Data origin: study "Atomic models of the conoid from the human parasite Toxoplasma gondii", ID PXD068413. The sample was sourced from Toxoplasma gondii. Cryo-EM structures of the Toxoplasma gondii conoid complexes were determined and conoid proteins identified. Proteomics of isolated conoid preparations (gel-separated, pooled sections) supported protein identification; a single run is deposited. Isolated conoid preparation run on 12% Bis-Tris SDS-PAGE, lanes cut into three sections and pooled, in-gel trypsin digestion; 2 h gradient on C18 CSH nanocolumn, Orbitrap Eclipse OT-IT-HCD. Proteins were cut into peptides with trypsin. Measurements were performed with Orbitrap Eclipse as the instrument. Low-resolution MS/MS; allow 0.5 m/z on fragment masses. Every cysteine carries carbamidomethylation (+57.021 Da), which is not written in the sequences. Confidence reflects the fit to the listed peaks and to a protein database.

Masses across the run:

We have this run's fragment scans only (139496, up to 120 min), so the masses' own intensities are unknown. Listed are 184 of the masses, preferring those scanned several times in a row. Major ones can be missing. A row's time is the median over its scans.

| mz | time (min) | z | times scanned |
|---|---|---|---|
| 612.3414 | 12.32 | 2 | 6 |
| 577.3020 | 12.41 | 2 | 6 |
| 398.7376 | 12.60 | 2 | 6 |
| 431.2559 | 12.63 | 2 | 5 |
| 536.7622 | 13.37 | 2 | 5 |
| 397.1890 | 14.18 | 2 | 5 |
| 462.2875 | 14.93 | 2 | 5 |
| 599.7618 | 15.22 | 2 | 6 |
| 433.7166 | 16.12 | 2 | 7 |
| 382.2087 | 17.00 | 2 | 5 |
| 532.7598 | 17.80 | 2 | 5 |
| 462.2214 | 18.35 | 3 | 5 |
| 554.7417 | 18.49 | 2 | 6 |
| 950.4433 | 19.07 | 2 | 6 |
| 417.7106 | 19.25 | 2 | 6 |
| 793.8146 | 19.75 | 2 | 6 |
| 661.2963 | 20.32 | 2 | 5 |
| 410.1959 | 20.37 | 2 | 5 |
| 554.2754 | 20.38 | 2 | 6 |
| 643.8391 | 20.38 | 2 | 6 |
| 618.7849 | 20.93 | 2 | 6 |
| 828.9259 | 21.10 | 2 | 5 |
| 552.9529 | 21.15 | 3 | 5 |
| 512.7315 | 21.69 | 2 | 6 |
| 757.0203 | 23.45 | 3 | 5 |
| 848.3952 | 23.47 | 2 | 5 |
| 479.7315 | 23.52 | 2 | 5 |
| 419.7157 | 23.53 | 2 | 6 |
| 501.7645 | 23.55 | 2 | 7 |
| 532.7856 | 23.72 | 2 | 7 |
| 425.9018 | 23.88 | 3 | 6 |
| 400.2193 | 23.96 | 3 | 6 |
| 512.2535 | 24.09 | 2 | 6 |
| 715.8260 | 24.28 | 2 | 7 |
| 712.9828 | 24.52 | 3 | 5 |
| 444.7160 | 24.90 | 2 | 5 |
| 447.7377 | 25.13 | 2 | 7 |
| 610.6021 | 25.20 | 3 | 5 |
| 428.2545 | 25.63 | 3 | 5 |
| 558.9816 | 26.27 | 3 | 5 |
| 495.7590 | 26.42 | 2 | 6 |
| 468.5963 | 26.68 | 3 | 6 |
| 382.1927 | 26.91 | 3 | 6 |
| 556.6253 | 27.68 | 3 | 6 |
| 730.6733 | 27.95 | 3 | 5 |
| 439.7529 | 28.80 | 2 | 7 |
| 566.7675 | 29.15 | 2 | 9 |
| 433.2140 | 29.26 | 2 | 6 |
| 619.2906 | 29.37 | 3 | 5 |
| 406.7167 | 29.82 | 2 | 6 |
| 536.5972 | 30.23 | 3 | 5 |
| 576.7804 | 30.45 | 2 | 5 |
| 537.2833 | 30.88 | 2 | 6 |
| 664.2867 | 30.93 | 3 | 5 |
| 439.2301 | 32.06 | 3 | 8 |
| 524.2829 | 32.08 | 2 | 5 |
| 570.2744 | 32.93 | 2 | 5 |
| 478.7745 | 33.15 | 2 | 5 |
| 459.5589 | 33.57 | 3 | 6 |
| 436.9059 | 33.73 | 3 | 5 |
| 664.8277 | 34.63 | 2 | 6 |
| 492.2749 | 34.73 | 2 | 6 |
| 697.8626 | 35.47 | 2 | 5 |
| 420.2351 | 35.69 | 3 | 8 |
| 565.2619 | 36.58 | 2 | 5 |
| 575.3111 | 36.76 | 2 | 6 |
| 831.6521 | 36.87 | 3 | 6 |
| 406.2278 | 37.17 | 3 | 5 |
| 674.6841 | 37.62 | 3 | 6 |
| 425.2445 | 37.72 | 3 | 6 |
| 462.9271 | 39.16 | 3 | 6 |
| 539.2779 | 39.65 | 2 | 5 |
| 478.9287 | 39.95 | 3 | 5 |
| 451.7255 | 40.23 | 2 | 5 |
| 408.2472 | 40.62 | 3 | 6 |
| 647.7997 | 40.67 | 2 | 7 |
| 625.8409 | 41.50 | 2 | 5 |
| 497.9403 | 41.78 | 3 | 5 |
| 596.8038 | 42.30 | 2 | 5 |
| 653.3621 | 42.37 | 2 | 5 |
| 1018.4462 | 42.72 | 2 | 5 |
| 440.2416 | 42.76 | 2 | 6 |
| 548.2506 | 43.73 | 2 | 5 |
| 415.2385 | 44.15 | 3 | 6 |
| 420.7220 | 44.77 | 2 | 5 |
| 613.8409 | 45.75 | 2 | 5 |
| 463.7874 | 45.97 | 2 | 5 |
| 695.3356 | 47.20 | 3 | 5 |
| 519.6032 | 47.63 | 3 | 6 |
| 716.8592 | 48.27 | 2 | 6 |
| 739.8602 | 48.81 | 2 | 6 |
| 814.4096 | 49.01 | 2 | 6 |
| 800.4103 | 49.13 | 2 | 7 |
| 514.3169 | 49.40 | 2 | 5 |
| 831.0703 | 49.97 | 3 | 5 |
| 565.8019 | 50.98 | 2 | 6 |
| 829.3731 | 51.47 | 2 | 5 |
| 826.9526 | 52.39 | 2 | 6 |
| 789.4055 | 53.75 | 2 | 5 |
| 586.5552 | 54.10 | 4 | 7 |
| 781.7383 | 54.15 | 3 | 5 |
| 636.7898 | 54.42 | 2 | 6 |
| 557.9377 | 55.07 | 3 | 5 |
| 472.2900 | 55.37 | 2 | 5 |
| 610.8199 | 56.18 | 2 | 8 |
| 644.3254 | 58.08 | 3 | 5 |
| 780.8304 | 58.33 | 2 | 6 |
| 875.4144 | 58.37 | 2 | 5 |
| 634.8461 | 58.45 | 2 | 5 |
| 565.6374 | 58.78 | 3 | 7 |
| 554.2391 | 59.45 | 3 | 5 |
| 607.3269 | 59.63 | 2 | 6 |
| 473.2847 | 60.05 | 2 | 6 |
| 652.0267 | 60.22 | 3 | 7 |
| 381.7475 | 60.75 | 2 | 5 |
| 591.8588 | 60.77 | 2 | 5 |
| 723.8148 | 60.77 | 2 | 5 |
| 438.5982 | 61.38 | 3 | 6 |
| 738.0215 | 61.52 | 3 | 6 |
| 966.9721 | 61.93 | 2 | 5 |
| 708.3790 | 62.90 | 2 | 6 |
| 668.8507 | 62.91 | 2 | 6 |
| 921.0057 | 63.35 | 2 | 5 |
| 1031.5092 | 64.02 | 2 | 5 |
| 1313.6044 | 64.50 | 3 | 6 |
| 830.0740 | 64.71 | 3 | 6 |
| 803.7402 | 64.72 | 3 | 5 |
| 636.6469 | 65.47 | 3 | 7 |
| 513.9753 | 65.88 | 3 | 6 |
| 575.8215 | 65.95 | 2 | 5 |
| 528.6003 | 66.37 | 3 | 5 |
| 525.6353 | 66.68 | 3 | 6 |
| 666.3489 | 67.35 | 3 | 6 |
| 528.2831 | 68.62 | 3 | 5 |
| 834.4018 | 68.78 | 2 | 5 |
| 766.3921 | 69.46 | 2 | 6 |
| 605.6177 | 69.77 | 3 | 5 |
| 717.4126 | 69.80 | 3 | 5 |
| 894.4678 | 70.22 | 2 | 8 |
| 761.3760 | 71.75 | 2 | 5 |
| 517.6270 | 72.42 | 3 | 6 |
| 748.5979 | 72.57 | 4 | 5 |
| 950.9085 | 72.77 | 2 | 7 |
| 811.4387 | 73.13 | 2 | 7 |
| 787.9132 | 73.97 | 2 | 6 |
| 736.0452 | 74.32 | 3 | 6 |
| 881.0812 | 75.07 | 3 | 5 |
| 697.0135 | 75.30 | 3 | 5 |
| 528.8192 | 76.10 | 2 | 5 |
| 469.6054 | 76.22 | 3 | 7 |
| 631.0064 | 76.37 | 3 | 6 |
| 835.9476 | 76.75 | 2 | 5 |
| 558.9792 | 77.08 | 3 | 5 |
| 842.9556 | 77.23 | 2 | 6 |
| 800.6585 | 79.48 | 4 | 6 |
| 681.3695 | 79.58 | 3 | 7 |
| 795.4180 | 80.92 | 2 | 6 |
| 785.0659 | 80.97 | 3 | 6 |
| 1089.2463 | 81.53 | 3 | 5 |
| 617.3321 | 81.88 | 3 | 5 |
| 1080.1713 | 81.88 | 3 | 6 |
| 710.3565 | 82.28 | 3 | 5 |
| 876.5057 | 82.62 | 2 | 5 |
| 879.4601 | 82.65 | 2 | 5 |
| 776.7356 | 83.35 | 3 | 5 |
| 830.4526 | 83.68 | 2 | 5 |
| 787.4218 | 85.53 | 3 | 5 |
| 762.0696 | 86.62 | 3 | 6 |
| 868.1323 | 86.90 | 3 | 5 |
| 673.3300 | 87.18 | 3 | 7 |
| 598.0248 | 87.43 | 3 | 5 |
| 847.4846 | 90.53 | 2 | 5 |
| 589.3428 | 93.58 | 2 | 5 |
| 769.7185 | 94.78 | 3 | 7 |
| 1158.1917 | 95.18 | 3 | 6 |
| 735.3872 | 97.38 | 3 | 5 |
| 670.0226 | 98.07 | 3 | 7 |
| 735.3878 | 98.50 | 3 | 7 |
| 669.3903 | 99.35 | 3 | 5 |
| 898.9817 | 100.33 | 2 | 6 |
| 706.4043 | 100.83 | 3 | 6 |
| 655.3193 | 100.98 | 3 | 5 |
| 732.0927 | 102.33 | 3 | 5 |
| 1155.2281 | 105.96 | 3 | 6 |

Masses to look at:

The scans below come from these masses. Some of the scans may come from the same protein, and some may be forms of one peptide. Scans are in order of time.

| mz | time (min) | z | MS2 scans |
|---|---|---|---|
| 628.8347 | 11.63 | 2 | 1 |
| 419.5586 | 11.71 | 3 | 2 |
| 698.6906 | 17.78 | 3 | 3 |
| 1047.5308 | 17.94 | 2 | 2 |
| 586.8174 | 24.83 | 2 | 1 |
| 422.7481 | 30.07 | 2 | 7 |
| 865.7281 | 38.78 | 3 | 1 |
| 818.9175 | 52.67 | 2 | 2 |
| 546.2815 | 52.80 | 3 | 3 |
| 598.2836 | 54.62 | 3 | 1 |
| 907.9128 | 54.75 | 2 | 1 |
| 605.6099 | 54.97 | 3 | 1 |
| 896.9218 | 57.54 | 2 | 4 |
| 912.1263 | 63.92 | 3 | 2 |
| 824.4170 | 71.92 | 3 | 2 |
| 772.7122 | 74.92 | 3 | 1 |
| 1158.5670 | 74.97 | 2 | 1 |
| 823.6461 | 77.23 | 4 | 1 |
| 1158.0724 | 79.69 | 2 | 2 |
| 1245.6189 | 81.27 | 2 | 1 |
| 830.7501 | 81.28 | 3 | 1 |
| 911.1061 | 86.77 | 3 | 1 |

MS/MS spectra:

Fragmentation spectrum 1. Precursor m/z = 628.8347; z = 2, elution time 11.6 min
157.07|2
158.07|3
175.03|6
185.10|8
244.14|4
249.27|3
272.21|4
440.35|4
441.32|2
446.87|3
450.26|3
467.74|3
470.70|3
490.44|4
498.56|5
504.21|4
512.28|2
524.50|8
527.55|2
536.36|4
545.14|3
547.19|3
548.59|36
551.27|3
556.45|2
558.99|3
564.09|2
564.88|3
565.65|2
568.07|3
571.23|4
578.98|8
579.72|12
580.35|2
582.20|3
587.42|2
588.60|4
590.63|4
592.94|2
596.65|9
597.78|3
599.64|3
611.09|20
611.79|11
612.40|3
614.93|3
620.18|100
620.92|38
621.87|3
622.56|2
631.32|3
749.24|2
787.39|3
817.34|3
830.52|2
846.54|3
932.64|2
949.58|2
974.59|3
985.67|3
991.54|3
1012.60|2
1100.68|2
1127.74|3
Fragment annotation:
175.03 y1 +R
272.21 y2 +P
440.35 y4 +PA
596.65 y5 +R
991.54 y10
817.34 b8
985.67 b10 +PA
157.07 y1-H2O
158.07 y1-NH3
830.52 y8-NH3
974.59 y10-NH3
249.27 b2-NH3
450.26 b5-NH3
547.19 b6-NH3
620.18 precursor-H2O++
597.78 y5 isotope
Possible peptides:
- QHGSGPPRPAPR [high]
From: Rhoptry neck protein RON5 (TGRH88_050950, A0A7J6JVV9)

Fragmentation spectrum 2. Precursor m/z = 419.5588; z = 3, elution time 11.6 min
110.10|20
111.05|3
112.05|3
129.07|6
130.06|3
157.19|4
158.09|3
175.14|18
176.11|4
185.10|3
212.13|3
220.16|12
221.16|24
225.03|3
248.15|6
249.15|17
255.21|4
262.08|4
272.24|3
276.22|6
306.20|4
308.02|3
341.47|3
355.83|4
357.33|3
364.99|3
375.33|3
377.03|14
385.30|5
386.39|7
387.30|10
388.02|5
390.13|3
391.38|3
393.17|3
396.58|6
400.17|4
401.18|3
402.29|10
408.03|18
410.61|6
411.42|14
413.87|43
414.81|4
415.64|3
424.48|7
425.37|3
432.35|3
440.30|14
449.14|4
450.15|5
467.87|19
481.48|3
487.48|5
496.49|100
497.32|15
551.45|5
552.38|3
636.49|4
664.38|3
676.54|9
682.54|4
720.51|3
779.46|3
Same neutral mass as scan 1, at another charge and at about the same time. The peaks in common include that scan's y1, y2 and y4.
Fragment annotation:
175.14 y1 +R
272.24 y2 +P
440.30 y4 +PA
467.87 y9++
496.49 y10++ +G
377.03 y11+++ +H
248.15 b2-H2O
249.15 b2-NH3
413.87 precursor-H2O+++
110.10 Imm-H
Possible peptides:
- QHGSGPPRPAPR [high]
From: Rhoptry neck protein RON5 (TGRH88_050950, A0A7J6JVV9)

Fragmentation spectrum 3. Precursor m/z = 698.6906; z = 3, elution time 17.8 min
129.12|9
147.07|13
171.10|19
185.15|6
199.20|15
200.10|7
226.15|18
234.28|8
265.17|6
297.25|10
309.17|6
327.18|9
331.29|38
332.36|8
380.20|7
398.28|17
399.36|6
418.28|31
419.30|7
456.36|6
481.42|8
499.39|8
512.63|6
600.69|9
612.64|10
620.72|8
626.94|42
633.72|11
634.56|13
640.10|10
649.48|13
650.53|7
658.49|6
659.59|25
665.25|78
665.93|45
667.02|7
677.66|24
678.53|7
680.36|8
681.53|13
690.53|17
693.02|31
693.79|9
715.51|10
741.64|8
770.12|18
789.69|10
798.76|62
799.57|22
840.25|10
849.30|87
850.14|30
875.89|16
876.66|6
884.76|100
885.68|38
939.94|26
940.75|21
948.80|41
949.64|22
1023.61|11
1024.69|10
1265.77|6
Fragment annotation:
147.07 y1 +K
234.28 y2 +S
331.29 y3 +P
418.28 y4 +S
715.51 y7 +PTV
1023.61 y10 +PPN
512.63 y10++
677.66 y13++ +SSR
741.64 y14++ +Q
770.12 y15++ +G
798.76 y16++ +G
849.30 y17++ +T
884.76 y18++ +A
948.80 y19++ +Q
665.25 y20+++ +P
199.20 b2 +TP
327.18 b3 +Q
398.28 b4 +A
1265.77 b13
690.53 b14++ +N
129.12 y1-H2O
309.17 b3-H2O
380.20 b4-H2O
481.42 b5-H2O
681.53 b14-H2O++
171.10 a2
499.39 b5 or y5-H2O
633.72 b13++ or y12++
789.69 b16++ or y16-H2O++
693.02 precursor-H2O+++
399.36 b4 isotope
419.30 y4 isotope
Possible peptides:
- TPQATGGQSSRPPNPTVSPSK [high]
From: Rhoptry neck protein RON5 (TGRH88_050950, A0A7J6JVV9)

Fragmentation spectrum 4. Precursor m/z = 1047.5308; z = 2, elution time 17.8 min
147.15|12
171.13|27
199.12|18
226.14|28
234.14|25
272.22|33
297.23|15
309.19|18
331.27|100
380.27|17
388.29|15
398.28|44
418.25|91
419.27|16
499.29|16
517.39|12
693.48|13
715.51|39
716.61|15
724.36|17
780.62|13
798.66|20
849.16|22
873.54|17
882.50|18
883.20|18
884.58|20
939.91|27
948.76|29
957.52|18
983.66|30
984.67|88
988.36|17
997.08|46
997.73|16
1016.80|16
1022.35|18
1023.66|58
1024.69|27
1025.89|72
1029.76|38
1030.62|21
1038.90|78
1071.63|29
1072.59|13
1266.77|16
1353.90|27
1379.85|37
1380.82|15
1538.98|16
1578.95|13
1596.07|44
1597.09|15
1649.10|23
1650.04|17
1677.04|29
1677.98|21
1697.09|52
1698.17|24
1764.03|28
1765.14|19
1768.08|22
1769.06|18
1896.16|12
The same neutral mass as scan 3, in a different charge state and at about the same time. The peaks in common include scan 3's y3, y4, y7, y10, y16++, y17++, y18++ and y19++.
Fragment annotation:
147.15 y1 +K
234.14 y2 +S
331.27 y3 +P
418.25 y4 +S
517.39 y5 +V
715.51 y7 +PT
1023.66 y10 +PPN
1266.77 y12 +SR
1353.90 y13 +S
1538.98 y15 +GQ
1596.07 y16 +G
798.66 y16++
1697.09 y17 +T
849.16 y17++
1768.08 y18 +A
884.58 y18++
1896.16 y19 +Q
948.76 y19++
997.08 y20++ +P
199.12 b2 +TP
398.28 b4 +QA
499.29 b5 +T
1071.63 b11
1379.85 b14 +PPN
1677.04 b17 +PTV
1764.03 b18 +S
882.50 b18++
1578.95 y16-NH3
309.19 b3-H2O
380.27 b4-H2O
724.36 b8-NH3
171.13 a2
1038.90 precursor-H2O++
419.27 y4 isotope
716.61 y7 isotope
1024.69 y10 isotope
1072.59 b11 isotope
1380.82 b14 isotope
1597.09 y16 isotope
1677.98 b17 isotope
1698.17 y17 isotope
1765.14 b18 isotope
1769.06 y18 isotope
Possible peptides:
- TPQATGGQSSRPPNPTVSPSK [high]
From: Rhoptry neck protein RON5 (TGRH88_050950, A0A7J6JVV9)

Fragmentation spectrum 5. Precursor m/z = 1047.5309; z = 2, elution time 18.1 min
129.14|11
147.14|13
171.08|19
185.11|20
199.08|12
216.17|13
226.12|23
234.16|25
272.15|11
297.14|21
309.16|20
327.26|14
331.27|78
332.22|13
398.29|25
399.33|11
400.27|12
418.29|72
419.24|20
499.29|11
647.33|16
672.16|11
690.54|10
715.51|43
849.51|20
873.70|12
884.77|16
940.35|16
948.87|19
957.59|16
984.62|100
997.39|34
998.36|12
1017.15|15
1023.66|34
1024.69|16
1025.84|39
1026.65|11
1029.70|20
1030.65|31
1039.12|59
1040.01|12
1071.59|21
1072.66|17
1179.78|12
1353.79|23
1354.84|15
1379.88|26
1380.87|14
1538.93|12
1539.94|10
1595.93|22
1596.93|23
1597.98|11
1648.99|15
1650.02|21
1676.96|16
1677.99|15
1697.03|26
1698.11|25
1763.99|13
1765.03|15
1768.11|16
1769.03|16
The same precursor as scan 4 and at about the same time. The peaks in common include scan 4's y10, y13, y15, y16, y17, y18, y18++ and y20++.
Fragment annotation:
147.14 y1 +K
234.16 y2 +S
331.27 y3 +P
418.29 y4 +S
715.51 y7 +PTV
1023.66 y10 +PPN
1179.78 y11 +R
1353.79 y13 +SS
1538.93 y15 +GQ
1595.93 y16 +G
1697.03 y17 +T
1768.11 y18 +A
884.77 y18++
997.39 y20++ +PQ
199.08 b2 +TP
327.26 b3 +Q
398.29 b4 +A
499.29 b5 +T
1071.59 b11
1379.88 b14 +PPN
690.54 b14++
1676.96 b17 +PTV
1763.99 b18 +S
129.14 y1-H2O
216.17 y2-H2O
400.27 y4-H2O
309.16 b3-H2O
171.08 a2
419.24 y4 isotope
1024.69 y10 isotope
1072.66 b11 isotope
1354.84 y13 isotope
1380.87 b14 isotope
1539.94 y15 isotope
1596.93 y16 isotope
1677.99 b17 isotope
1698.11 y17 isotope
1765.03 b18 isotope
1769.03 y18 isotope
Possible peptides:
- TPQATGGQSSRPPNPTVSPSK [high]
From: Rhoptry neck protein RON5 (TGRH88_050950, A0A7J6JVV9)

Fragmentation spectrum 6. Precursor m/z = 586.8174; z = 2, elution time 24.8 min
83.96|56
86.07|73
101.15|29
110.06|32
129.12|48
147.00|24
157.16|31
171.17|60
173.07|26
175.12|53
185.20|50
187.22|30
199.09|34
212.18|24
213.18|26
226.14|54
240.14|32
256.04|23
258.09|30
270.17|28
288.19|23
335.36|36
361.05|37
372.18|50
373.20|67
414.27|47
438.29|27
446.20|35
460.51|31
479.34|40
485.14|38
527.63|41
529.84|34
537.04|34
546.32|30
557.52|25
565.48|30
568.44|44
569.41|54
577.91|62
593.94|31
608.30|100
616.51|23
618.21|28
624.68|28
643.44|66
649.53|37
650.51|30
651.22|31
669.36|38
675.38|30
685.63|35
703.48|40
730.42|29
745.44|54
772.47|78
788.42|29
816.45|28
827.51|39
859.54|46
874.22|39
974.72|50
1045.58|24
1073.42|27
Fragment annotation:
175.12 y1 +R
361.05 y3 +VS
460.51 y4 +V
618.21 y6 +AS
675.38 y7 +G
772.47 y8 +P
859.54 y9 +S
974.72 y10 +D
1073.42 y11 +V
199.09 b2 +VV
157.16 y1-H2O
171.17 a2
577.91 precursor-H2O++
Possible peptides:
- VVDSPGASVVSR [high]
From: BSD domain-containing protein (TGME49_306490, S8GG78)

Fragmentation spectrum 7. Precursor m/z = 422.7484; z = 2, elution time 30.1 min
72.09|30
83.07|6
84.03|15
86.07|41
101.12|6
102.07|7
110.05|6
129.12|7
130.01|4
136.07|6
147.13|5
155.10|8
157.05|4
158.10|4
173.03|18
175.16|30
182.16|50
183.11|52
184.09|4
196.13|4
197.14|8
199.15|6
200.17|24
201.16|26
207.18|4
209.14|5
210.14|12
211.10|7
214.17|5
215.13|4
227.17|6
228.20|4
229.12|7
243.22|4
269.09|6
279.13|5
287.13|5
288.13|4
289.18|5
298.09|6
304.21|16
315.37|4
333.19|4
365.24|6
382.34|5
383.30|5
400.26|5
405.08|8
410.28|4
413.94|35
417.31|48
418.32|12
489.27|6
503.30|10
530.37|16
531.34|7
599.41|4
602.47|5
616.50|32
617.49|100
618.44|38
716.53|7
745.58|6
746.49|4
Fragment annotation:
175.16 y1 +R
304.21 y2 +E
417.31 y3 +L
530.37 y4 +L
617.49 y5 +S
716.53 y6 +V
228.20 b2 +QV
599.41 y5-H2O
210.14 b2-H2O
298.09 b3-NH3
410.28 b4-H2O
101.12 a1
200.17 a2
413.94 precursor-H2O++
72.09 Imm-V
86.07 Imm-L/I
418.32 y3 isotope
531.34 y4 isotope
618.44 y5 isotope
Possible peptides:
- QVSLLER [high]
From: TMEM205-like domain-containing protein (TGME49_209720, A0A125YSM4)

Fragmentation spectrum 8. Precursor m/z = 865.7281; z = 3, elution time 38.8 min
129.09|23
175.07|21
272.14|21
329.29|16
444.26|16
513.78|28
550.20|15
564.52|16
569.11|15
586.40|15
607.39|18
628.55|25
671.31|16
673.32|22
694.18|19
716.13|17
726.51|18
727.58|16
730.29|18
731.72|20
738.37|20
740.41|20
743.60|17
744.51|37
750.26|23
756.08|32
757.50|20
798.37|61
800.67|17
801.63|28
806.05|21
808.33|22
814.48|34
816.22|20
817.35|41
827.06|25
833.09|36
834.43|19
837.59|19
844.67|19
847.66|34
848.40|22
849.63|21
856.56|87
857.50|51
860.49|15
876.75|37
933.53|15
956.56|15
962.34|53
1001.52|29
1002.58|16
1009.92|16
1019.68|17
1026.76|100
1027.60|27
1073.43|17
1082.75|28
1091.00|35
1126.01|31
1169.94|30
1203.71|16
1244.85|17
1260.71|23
Fragment annotation:
175.07 y1 +R
272.14 y2 +P
628.55 y6
743.60 y7 +D
814.48 y8 +A
513.78 y10++ +PD
798.37 y15++
933.53 y17++ +DR
962.34 y18++ +G
1091.00 y20++ +QE
1126.01 y21++ +A
1169.94 y22++ +S
129.09 b2 +AG
673.32 b7
730.29 b8 +G
1001.52 b10 +DR
726.51 y7-NH3
1026.76 y19++ or y10
1002.58 b10 isotope
Possible peptides:
- AGESAQEGDRPPPYNPDADEAGVPR [high]
From: Rhoptry neck protein RON5 (TGRH88_050950, A0A7J6JVV9)

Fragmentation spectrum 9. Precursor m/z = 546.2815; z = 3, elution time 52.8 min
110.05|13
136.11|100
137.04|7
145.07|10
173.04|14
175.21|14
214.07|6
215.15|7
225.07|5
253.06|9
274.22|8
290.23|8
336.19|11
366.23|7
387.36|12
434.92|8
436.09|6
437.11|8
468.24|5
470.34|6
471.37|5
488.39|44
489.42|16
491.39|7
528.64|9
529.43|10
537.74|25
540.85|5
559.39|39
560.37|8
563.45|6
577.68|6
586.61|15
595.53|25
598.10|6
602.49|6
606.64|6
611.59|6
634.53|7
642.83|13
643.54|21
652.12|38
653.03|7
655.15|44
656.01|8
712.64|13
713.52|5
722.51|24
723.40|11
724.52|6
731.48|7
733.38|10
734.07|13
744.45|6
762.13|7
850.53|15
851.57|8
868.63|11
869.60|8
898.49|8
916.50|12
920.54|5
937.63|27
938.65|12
Fragment annotation:
175.21 y1 +R
602.49 y5
731.48 y6 +E
868.63 y7 +H
434.92 y7++
491.39 y8++ +I
606.64 y10++ +TE
655.15 y11++ +P
437.11 y11+++
712.64 y12++ +D
762.13 y13++ +V
110.05 Imm-H
869.60 y7 isotope
Possible peptides:
- GGVDPTEIHEIVQSR [high]
From: Rhoptry neck protein RON5 (TGRH88_050950, A0A7J6JVV9)

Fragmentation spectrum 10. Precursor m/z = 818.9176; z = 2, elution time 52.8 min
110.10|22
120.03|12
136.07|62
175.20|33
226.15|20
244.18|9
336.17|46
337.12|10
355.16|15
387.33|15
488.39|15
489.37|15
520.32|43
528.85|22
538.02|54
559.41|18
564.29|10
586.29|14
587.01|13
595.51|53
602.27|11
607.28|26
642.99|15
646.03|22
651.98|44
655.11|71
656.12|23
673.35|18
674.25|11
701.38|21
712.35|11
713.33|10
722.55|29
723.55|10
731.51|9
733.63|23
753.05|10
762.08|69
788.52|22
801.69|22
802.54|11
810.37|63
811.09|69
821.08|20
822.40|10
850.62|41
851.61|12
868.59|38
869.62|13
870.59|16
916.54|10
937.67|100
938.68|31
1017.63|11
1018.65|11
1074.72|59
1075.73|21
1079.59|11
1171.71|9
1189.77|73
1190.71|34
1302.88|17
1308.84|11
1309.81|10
The same neutral mass as scan 9, in a different charge state and at about the same time. Recurring here: that scan's y1, y5, y6, y7, y11++, y12++ and y13++.
Fragment annotation:
175.20 y1 +R
489.37 y4 +VQS
602.27 y5 +I
731.51 y6 +E
868.59 y7 +H
1308.84 y11
655.11 y11++
712.35 y12++ +D
762.08 y13++ +V
244.18 y2-H2O
1017.63 b10-H2O
810.37 precursor-H2O++
110.10 Imm-H
869.62 y7 isotope
1309.81 y11 isotope
Possible peptides:
- GGVDPTEIHEIVQSR [high]
From: Rhoptry neck protein RON5 (TGRH88_050950, A0A7J6JVV9)

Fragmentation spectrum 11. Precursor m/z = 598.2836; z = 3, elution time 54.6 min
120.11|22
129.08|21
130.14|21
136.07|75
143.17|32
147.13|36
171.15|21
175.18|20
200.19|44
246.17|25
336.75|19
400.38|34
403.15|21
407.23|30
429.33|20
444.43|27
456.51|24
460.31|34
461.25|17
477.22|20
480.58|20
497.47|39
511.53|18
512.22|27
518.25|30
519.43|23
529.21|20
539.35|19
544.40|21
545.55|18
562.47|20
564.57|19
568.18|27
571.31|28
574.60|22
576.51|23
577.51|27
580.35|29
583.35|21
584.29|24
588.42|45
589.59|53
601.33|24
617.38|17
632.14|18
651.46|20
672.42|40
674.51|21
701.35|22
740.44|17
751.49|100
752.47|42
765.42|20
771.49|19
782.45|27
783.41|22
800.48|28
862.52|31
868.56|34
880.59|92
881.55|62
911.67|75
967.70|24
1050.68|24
Fragment annotation:
147.13 y1 +K
246.17 y2 +V
460.31 y4 +DV
588.42 y5 +Q
751.49 y6 +Y
880.59 y7 +E
497.47 y8++ +L
1050.68 y9 +G
868.56 y17++
601.33 b7
672.42 b8 +A
800.48 b10 +AG
571.31 y5-NH3
512.22 b6-H2O
583.35 b7-H2O
584.29 b7-NH3
765.42 b16-H2O++
782.45 y15++ or b10-H2O
136.07 Imm-Y
752.47 y6 isotope
881.55 y7 isotope
Possible peptides:
- GGDGDQAAAGLEYQDVVK [high]
From: TMEM205-like domain-containing protein (TGME49_209720, A0A125YSM4)

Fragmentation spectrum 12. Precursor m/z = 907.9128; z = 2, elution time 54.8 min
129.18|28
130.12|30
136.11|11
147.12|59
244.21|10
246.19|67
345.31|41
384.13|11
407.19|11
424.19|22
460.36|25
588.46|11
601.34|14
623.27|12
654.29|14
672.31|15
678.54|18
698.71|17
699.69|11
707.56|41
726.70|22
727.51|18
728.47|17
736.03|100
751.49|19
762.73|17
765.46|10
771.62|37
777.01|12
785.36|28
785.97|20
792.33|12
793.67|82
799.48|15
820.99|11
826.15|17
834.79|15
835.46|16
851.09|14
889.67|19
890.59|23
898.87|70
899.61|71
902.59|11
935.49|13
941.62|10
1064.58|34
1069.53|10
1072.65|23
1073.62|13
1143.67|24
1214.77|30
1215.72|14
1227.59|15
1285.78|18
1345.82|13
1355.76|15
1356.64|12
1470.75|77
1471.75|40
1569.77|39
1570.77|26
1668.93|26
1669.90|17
Compared with scan 11, the neutral mass is about 21.98 Da heavier. Recurring here: scan 11's b7, b8, y1, y2, y4, y5 and y6. Shifted by that mass: scan 11's y7 to 902.59, y9 to 1072.65.
Fragment annotation:
147.12 y1 +K
246.19 y2 +V
345.31 y3 +V
460.36 y4 +D
588.46 y5 +Q
751.49 y6 +Y
902.59 y7 +E[Cation:Na]
1072.65 y9 +GL
1143.67 y10 +A
1214.77 y11 +A
1285.78 y12 +A
707.56 y13++ +Q
793.67 y15++ +GD
851.09 y16++ +D
601.34 b7
672.31 b8 +A
1064.58 b12
1227.59 b13 +Y
1355.76 b14 +Q
1470.75 b15 +D
1569.77 b16 +V
1668.93 b17 +V
129.18 y1-H2O
130.12 y1-NH3
384.13 b5-H2O
654.29 b8-H2O
898.87 precursor-H2O++
136.11 Imm-Y
1073.62 y9 isotope
1215.72 y11 isotope
1356.64 b14 isotope
1471.75 b15 isotope
1570.77 b16 isotope
1669.90 b17 isotope
Possible peptides:
- GGDGDQAAAGLEYQDVVK + a sodium ion in place of a proton (+21.982 Da) (site open) [fairly high]
From: TMEM205-like domain-containing protein (TGME49_209720, A0A125YSM4)

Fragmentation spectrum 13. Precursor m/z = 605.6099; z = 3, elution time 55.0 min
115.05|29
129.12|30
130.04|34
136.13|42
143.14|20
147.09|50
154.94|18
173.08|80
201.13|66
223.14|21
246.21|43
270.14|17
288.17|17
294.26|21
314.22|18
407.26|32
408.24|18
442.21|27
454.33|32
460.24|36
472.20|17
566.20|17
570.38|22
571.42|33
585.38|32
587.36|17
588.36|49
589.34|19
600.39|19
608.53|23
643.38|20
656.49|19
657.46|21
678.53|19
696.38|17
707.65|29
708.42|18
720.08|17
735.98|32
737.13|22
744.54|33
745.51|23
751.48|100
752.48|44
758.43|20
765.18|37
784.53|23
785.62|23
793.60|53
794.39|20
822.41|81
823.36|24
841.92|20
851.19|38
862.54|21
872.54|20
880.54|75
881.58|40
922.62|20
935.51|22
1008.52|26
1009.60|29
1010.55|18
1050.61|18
Same neutral mass as scan 12, at another charge and at about the same time. A modification may sit on another residue here, which would move the fragments between the two sites. Shared peaks include scan 12's y1, y2, y4, y5, y6, y15++ and y16++.
Fragment annotation:
147.09 y1 +K
246.21 y2 +V
460.24 y4 +DV
588.36 y5 +Q
751.48 y6 +Y
880.54 y7 +E
1050.61 y9 +GL
696.38 y13++
793.60 y15++ +GD[Cation:Na]
851.19 y16++ +D
115.05 b2 +GG
822.41 b10
935.51 b11 +L
678.53 b14++ +EYQ
735.98 b15++ +D
785.62 b16++ +V
129.12 y1-H2O
442.21 y4-H2O
570.38 y5-H2O
862.54 y7-H2O
765.18 y14++ or b9
136.13 Imm-Y
589.34 y5 isotope
752.48 y6 isotope
823.36 b10 isotope
881.58 y7 isotope
Possible peptides:
- GGDGDQAAAGLEYQDVVK and a sodium ion in place of a proton (+21.982 Da), position not fixed by the fragments [fairly high]
From: TMEM205-like domain-containing protein (TGME49_209720, A0A125YSM4)

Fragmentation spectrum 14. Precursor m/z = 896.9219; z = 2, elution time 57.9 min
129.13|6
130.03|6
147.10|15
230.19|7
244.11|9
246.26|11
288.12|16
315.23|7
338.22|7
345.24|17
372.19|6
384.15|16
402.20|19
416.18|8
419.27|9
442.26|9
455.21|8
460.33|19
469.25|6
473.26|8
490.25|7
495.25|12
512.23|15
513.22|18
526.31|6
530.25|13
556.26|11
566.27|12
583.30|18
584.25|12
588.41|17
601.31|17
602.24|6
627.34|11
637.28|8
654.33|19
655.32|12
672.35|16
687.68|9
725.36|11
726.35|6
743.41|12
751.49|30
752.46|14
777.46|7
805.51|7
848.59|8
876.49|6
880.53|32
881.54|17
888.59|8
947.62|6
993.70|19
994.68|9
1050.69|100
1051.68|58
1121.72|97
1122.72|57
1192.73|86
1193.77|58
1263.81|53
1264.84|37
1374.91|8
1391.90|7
Same neutral mass as scan 11, in a different charge state, but 3 min later. The peaks in common include scan 11's b8, y1, y2, y4, y5, y6, y7 and y9.
Fragment annotation:
147.10 y1 +K
246.26 y2 +V
345.24 y3 +V
460.33 y4 +D
588.41 y5 +Q
751.49 y6 +Y
880.53 y7 +E
993.70 y8 +L
1050.69 y9 +G
1121.72 y10 +A
1192.73 y11 +A
1263.81 y12 +A
1391.90 y13 +Q
230.19 b3 +GGD
402.20 b5 +GD
530.25 b6 +Q
601.31 b7 +A
672.35 b8 +A
743.41 b9 +A
129.13 y1-H2O
130.03 y1-NH3
442.26 y4-H2O
687.68 y13-H2O++
384.15 b5-H2O
512.23 b6-H2O
513.22 b6-NH3
583.30 b7-H2O
654.33 b8-H2O
725.36 b9-H2O
602.24 b7 isotope
752.46 y6 isotope
881.54 y7 isotope
994.68 y8 isotope
1051.68 y9 isotope
1122.72 y10 isotope
1193.77 y11 isotope
1264.84 y12 isotope
Possible peptides:
- GGDGDQAAAGLEYQDVVK [high]
From: TMEM205-like domain-containing protein (TGME49_209720, A0A125YSM4)

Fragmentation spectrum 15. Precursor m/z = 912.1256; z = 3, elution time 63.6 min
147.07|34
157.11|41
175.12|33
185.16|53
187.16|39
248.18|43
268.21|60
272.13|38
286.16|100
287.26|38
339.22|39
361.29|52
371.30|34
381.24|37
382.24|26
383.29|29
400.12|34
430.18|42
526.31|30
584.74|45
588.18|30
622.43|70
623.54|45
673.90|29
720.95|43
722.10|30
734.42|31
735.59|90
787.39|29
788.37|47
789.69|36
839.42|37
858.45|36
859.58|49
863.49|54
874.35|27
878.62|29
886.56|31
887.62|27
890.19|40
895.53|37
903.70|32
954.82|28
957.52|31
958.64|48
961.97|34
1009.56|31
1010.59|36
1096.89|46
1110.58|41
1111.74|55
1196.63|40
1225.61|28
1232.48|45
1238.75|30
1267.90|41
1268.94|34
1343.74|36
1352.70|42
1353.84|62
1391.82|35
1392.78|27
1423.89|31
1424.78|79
Fragment annotation:
175.12 y1 +R
788.37 y7
859.58 y8 +A
1343.74 y12
720.95 y13++ +P
954.82 y18++
1096.89 y20++ +QR
1196.63 y22++ +SL
1232.48 y23++ +A
1267.90 y24++ +A
272.13 b3 +EAA
430.18 b5 +AS
1391.82 b14
874.35 b17++ +PEE
157.11 y1-H2O
1392.78 b14 isotope
Possible peptides:
- EAAASLQRPLLSGPPEEEAGNAEELR [high]
From: BSD domain-containing protein (TGME49_306490, S8GG78)

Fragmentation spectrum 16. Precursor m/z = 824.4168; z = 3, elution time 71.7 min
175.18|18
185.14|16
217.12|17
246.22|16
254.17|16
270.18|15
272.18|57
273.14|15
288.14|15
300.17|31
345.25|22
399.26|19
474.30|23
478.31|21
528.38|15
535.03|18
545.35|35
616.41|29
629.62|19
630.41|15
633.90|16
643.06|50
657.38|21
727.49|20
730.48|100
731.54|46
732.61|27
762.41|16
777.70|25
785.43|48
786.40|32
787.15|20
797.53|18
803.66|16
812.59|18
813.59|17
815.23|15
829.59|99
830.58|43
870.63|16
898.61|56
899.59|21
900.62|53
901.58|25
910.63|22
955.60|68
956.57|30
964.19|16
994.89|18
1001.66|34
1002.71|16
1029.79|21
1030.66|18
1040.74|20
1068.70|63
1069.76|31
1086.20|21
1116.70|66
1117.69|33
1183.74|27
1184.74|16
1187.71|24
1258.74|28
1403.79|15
Fragment annotation:
175.18 y1 +R
246.22 y2 +A
345.25 y3 +V
474.30 y4 +E
545.35 y5 +A
616.41 y6 +A
730.48 y7 +N
829.59 y8 +V
900.62 y9 +A
1001.66 y10 +T
1116.70 y11 +D
1187.71 y12 +A
1403.79 y14 +DT
399.26 b3 +REL
528.38 b4 +E
657.38 b5 +E
785.43 b6 +Q
898.61 b7 +L
955.60 b8 +G
478.31 b8++
1068.70 b9 +I
535.03 b9++
1183.74 b10 +D
643.06 b11++ +T
812.59 y8-NH3
633.90 b11-H2O++
777.70 b14-H2O++
870.63 a7
731.54 y7 isotope
830.58 y8 isotope
899.59 b7 isotope
901.58 y9 isotope
956.57 b8 isotope
1002.71 y10 isotope
1069.76 b9 isotope
1117.69 y11 isotope
1184.74 b10 isotope
Possible peptides:
- RELEEQLGIDTADTAVNAAEVAR [high]
From: TMEM205-like domain-containing protein (TGME49_209720, A0A125YSM4)

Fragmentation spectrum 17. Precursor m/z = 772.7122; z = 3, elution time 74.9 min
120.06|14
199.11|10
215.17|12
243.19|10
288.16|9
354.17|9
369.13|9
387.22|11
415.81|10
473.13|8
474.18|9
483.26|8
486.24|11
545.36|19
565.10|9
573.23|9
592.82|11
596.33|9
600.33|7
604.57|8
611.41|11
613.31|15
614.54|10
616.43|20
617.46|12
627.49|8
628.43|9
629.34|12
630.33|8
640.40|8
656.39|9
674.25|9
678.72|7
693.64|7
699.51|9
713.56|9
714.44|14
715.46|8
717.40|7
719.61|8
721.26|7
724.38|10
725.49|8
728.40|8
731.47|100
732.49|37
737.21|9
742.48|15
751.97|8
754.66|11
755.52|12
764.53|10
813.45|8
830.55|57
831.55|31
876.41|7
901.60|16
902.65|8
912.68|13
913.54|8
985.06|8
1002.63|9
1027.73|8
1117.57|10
Fragment annotation:
545.36 y5
616.43 y6 +A
731.47 y7 +N[Deamidated]
830.55 y8 +V
415.81 y8++
901.60 y9 +A
1002.63 y10 +T
1117.57 y11 +D
243.19 b2 +EL
629.34 b5 +EEQ
742.48 b6 +L
912.68 b8 +GI
600.33 b11++ +DTA
813.45 y8-NH3
354.17 b3-H2O
483.26 b4-H2O
611.41 b5-H2O
724.38 b6-H2O
699.51 b13-H2O++
215.17 a2
714.44 y7-NH3 or a6
732.49 y7 isotope
831.55 y8 isotope
902.65 y9 isotope
913.54 b8 isotope
Possible peptides:
- ELEEQLGIDTADTAVN[Deamidated]AAEVAR [fairly high]
From: TMEM205-like domain-containing protein (TGME49_209720, A0A125YSM4)

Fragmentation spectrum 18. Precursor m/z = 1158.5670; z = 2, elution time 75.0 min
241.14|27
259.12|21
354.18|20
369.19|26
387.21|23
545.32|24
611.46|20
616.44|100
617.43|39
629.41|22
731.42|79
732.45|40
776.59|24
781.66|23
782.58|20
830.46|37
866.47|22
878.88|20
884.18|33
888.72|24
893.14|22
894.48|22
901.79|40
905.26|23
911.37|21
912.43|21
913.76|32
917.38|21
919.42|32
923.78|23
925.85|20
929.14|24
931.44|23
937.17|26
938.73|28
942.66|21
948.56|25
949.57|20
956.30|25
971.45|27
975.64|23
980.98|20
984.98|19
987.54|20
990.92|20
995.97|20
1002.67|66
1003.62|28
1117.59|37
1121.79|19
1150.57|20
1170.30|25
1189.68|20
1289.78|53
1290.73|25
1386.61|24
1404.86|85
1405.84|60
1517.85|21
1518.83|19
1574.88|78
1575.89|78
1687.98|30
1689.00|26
Same neutral mass as scan 17, in a different charge state and at about the same time. The peaks in common include that scan's b5, y5, y6, y7, y8, y9, y10 and y11.
Fragment annotation:
545.32 y5
616.44 y6 +A
731.42 y7 +N[Deamidated]
830.46 y8 +V
901.79 y9 +A
1002.67 y10 +T
1117.59 y11 +D
1289.78 y13 +TA
1404.86 y14 +D
1517.85 y15 +I
1574.88 y16 +G
1687.98 y17 +L
629.41 b5
354.18 b3-H2O
611.46 b5-H2O
894.48 b8-H2O
617.43 y6 isotope
732.45 y7 isotope
1003.62 y10 isotope
1290.73 y13 isotope
1405.84 y14 isotope
1518.83 y15 isotope
1575.89 y16 isotope
1689.00 y17 isotope
Possible peptides:
- ELEEQLGIDTADTAVN[Deamidated]AAEVAR [high]
From: TMEM205-like domain-containing protein (TGME49_209720, A0A125YSM4)

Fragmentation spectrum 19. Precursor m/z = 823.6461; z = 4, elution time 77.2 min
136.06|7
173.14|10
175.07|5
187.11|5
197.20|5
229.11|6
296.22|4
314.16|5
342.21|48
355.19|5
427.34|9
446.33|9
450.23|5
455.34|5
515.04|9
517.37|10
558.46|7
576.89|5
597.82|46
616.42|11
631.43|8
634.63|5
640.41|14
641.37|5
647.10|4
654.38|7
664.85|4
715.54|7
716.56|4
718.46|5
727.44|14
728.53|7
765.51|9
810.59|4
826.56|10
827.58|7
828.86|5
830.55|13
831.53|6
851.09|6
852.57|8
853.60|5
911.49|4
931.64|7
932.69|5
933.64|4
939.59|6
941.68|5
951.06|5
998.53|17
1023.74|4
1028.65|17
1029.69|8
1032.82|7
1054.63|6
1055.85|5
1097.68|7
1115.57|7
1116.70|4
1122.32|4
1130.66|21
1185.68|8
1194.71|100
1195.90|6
Fragment annotation:
517.37 y4
616.42 y5 +V
715.54 y6 +V
830.55 y7 +D
931.64 y8 +T
1028.65 y9 +P
515.04 y9++
558.46 y10++ +S
355.19 b4
951.06 b17++
1097.68 y10-H2O
173.14 a2
136.06 Imm-Y
716.56 y6 isotope
831.53 y7 isotope
932.69 y8 isotope
1029.69 y9 isotope
Possible peptides:
- TVGPADYDEERPEQTPDYLSPTDVVTLQR [fairly high]
From: Rhoptry neck protein RON5 (TGRH88_050950, A0A7J6JVV9)

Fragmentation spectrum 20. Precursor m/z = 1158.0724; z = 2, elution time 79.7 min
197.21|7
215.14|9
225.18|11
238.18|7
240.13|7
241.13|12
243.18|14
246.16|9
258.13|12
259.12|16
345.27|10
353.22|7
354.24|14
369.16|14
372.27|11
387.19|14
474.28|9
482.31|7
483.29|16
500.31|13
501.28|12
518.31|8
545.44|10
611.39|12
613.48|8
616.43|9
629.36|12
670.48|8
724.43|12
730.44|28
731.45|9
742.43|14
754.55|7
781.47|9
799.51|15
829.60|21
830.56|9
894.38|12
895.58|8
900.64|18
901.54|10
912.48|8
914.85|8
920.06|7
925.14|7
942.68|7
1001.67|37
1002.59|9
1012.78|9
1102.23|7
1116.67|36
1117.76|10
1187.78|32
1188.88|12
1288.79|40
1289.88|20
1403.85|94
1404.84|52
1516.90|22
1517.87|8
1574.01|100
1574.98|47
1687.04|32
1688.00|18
Against scan 17, the neutral mass is about 0.98 Da lighter. Shared peaks include that scan's b2, b5, b6, b8, y5 and y6.
Fragment annotation:
246.16 y2 +AR
345.27 y3 +V
474.28 y4 +E
545.44 y5 +A
616.43 y6 +A
730.44 y7 +N
829.60 y8 +V
900.64 y9 +A
1001.67 y10 +T
1116.67 y11 +D
1187.78 y12 +A
1288.79 y13 +T
1403.85 y14 +D
1516.90 y15 +I
1574.01 y16 +G
1687.04 y17 +L
243.18 b2 +EL
372.27 b3 +E
629.36 b5 +EQ
742.43 b6 +L
799.51 b7 +G
912.48 b8 +I
225.18 b2-H2O
354.24 b3-H2O
483.29 b4-H2O
611.39 b5-H2O
724.43 b6-H2O
781.47 b7-H2O
215.14 a2
731.45 y7 isotope
830.56 y8 isotope
901.54 y9 isotope
1002.59 y10 isotope
1117.76 y11 isotope
1188.88 y12 isotope
1289.88 y13 isotope
1404.84 y14 isotope
1517.87 y15 isotope
1574.98 y16 isotope
1688.00 y17 isotope
Possible peptides:
- ELEEQLGIDTADTAVNAAEVAR [high]
From: TMEM205-like domain-containing protein (TGME49_209720, A0A125YSM4)

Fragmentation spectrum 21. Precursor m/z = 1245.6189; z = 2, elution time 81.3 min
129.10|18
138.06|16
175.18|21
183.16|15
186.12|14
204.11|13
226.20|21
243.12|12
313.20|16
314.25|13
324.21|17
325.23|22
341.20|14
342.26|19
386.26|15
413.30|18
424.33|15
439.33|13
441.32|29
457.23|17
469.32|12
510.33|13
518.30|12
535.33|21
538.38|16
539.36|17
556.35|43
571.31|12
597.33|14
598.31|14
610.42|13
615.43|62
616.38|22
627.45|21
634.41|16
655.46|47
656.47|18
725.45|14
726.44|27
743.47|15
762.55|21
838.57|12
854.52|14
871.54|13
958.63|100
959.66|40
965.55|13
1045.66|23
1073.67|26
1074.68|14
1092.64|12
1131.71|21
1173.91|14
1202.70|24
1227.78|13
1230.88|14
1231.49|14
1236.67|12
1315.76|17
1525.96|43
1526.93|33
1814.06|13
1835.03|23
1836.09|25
Fragment annotation:
175.18 y1 +R
535.33 y4 +CLS
634.41 y5 +V
762.55 y6 +Q
958.63 y8 +PV
1073.67 y9 +D
1202.70 y10 +E
1315.76 y11 +L
1525.96 y13 +PL
1814.06 y16 +SNS
965.55 b10
518.30 y4-NH3
1045.66 b11-NH3
1236.67 precursor-H2O++
959.66 y8 isotope
1074.68 y9 isotope
1526.93 y13 isotope
Possible peptides:
- FVSSANASNSPLLEDPVQVCLSR [fairly high]
- KNVVDVPQSFEDFLQQPDQQK with an M+1 precursor [very low]
The fragments do not clearly separate these candidates.
From: Rhoptry neck protein RON5 (TGRH88_050950, A0A7J6JVV9)

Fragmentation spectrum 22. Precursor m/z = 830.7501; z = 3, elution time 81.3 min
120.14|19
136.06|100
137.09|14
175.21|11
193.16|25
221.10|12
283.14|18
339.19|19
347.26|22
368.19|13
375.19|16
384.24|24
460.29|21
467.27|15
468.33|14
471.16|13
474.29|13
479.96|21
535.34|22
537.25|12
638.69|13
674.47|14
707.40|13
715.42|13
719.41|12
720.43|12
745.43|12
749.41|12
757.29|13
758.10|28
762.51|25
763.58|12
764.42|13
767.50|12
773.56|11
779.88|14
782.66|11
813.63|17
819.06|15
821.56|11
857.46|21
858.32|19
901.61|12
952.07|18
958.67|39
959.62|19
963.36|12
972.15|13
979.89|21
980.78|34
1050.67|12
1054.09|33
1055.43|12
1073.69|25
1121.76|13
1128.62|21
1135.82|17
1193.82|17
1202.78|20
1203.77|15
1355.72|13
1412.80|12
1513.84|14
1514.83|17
The same neutral mass as scan 21, at another charge and at about the same time. Recurring here: that scan's y1, y4, y6, y8, y9 and y10.
Fragment annotation:
175.21 y1 +R
535.34 y4 +CLS
762.51 y6 +QV
958.67 y8 +PV
479.96 y8++
1073.69 y9 +D
1202.78 y10 +E
764.42 b8
1514.83 b15-H2O
758.10 b15-H2O++
120.14 Imm-F
959.62 y8 isotope
1203.77 y10 isotope
Possible peptides:
- FVSSANASNSPLLEDPVQVCLSR [fairly high]
From: Rhoptry neck protein RON5 (TGRH88_050950, A0A7J6JVV9)

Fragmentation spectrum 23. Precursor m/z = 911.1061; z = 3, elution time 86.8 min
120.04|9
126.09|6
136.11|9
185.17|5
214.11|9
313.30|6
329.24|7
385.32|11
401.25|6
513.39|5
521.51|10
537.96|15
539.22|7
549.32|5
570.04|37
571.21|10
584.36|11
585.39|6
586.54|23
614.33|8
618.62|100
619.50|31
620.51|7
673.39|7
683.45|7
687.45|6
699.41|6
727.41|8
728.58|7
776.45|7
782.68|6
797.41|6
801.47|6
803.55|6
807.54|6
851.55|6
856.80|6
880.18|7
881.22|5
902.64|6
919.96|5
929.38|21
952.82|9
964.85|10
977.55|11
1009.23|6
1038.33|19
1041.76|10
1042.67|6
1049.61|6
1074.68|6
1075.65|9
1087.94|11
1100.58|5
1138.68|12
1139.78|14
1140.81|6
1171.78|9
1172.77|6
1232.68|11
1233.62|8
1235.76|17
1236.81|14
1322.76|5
Fragment annotation:
385.32 y3 +PLR
513.39 y5 +GA
584.36 y6 +A
683.45 y7 +V
1041.76 y10 +PM[Oxidation]N
521.51 y10++
1138.68 y11 +P
570.04 y11++
1235.76 y12 +P
618.62 y12++
1322.76 y13 +S
929.38 y18++
214.11 b3 +AAA
313.30 b4 +V
614.33 b7 +ADD
727.41 b8 +I
1074.68 b21++
699.41 a8
120.04 Imm-F
1042.67 y10 isotope
1236.81 y12 isotope
Possible peptides:
- AAAVADDIFGSEDFSPPPM[Oxidation]NVAGAPLR [high]
From: Rhoptry neck protein RON5 (TGRH88_050950, A0A7J6JVV9)

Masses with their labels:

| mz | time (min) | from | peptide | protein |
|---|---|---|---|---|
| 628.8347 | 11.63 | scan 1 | QHGSGPPRPAPR | Rhoptry neck protein RON5 (A0A7J6JVV9) |
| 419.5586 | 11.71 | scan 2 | QHGSGPPRPAPR | Rhoptry neck protein RON5 (A0A7J6JVV9) |
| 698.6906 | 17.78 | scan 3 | TPQATGGQSSRPPNPTVSPSK | Rhoptry neck protein RON5 (A0A7J6JVV9) |
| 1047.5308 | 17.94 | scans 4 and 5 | TPQATGGQSSRPPNPTVSPSK | Rhoptry neck protein RON5 (A0A7J6JVV9) |
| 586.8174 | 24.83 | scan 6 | VVDSPGASVVSR | BSD domain-containing protein (S8GG78) |
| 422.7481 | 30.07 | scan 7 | QVSLLER | TMEM205-like domain-containing protein (A0A125YSM4) |
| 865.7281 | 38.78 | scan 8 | AGESAQEGDRPPPYNPDADEAGVPR | Rhoptry neck protein RON5 (A0A7J6JVV9) |
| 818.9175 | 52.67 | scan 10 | GGVDPTEIHEIVQSR | Rhoptry neck protein RON5 (A0A7J6JVV9) |
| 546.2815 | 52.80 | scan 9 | GGVDPTEIHEIVQSR | Rhoptry neck protein RON5 (A0A7J6JVV9) |
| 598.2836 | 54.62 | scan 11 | GGDGDQAAAGLEYQDVVK | TMEM205-like domain-containing protein (A0A125YSM4) |
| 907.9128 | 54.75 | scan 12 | GGDGDQAAAGLEYQDVVK and a sodium ion in place of a proton (+21.982 Da), position not fixed by the fragments | TMEM205-like domain-containing protein (A0A125YSM4) |
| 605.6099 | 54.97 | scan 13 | GGDGDQAAAGLEYQDVVK plus a sodium ion in place of a proton (+21.982 Da), site not determined | TMEM205-like domain-containing protein (A0A125YSM4) |
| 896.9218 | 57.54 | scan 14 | GGDGDQAAAGLEYQDVVK | TMEM205-like domain-containing protein (A0A125YSM4) |
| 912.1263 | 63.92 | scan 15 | EAAASLQRPLLSGPPEEEAGNAEELR | BSD domain-containing protein (S8GG78) |
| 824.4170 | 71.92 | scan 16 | RELEEQLGIDTADTAVNAAEVAR | TMEM205-like domain-containing protein (A0A125YSM4) |
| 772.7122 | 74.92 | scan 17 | ELEEQLGIDTADTAVN[Deamidated]AAEVAR | TMEM205-like domain-containing protein (A0A125YSM4) |
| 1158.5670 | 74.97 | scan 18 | ELEEQLGIDTADTAVN[Deamidated]AAEVAR | TMEM205-like domain-containing protein (A0A125YSM4) |
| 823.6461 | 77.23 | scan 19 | TVGPADYDEERPEQTPDYLSPTDVVTLQR | Rhoptry neck protein RON5 (A0A7J6JVV9) |
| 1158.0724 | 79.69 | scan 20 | ELEEQLGIDTADTAVNAAEVAR | TMEM205-like domain-containing protein (A0A125YSM4) |
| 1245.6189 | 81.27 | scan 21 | FVSSANASNSPLLEDPVQVCLSR | Rhoptry neck protein RON5 (A0A7J6JVV9) |
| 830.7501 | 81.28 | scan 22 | FVSSANASNSPLLEDPVQVCLSR | Rhoptry neck protein RON5 (A0A7J6JVV9) |
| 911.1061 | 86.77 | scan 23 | AAAVADDIFGSEDFSPPPM[Oxidation]NVAGAPLR | Rhoptry neck protein RON5 (A0A7J6JVV9) |

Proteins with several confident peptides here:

- Scans 1, 2, 3, 4, 5, 8, 9, 10, 19, 21, 22 and 23: 7 peptides of Rhoptry neck protein RON5 (TGRH88_050950, A0A7J6JVV9). These scans cover residues 88-99, 101-127, 159-225, 276-296 and 354-378 of its 1702 residues.
- Scans 6 and 15: 2 peptides of BSD domain-containing protein (TGME49_306490, S8GG78). These scans cover residues 112-123 and 593-618 of its 1117 residues.
- Scans 7, 11, 12, 13, 14, 16, 17, 18 and 20: 4 peptides of TMEM205-like domain-containing protein (TGME49_209720, A0A125YSM4). These scans cover residues 140-146, 148-170 and 175-192 of its 218 residues.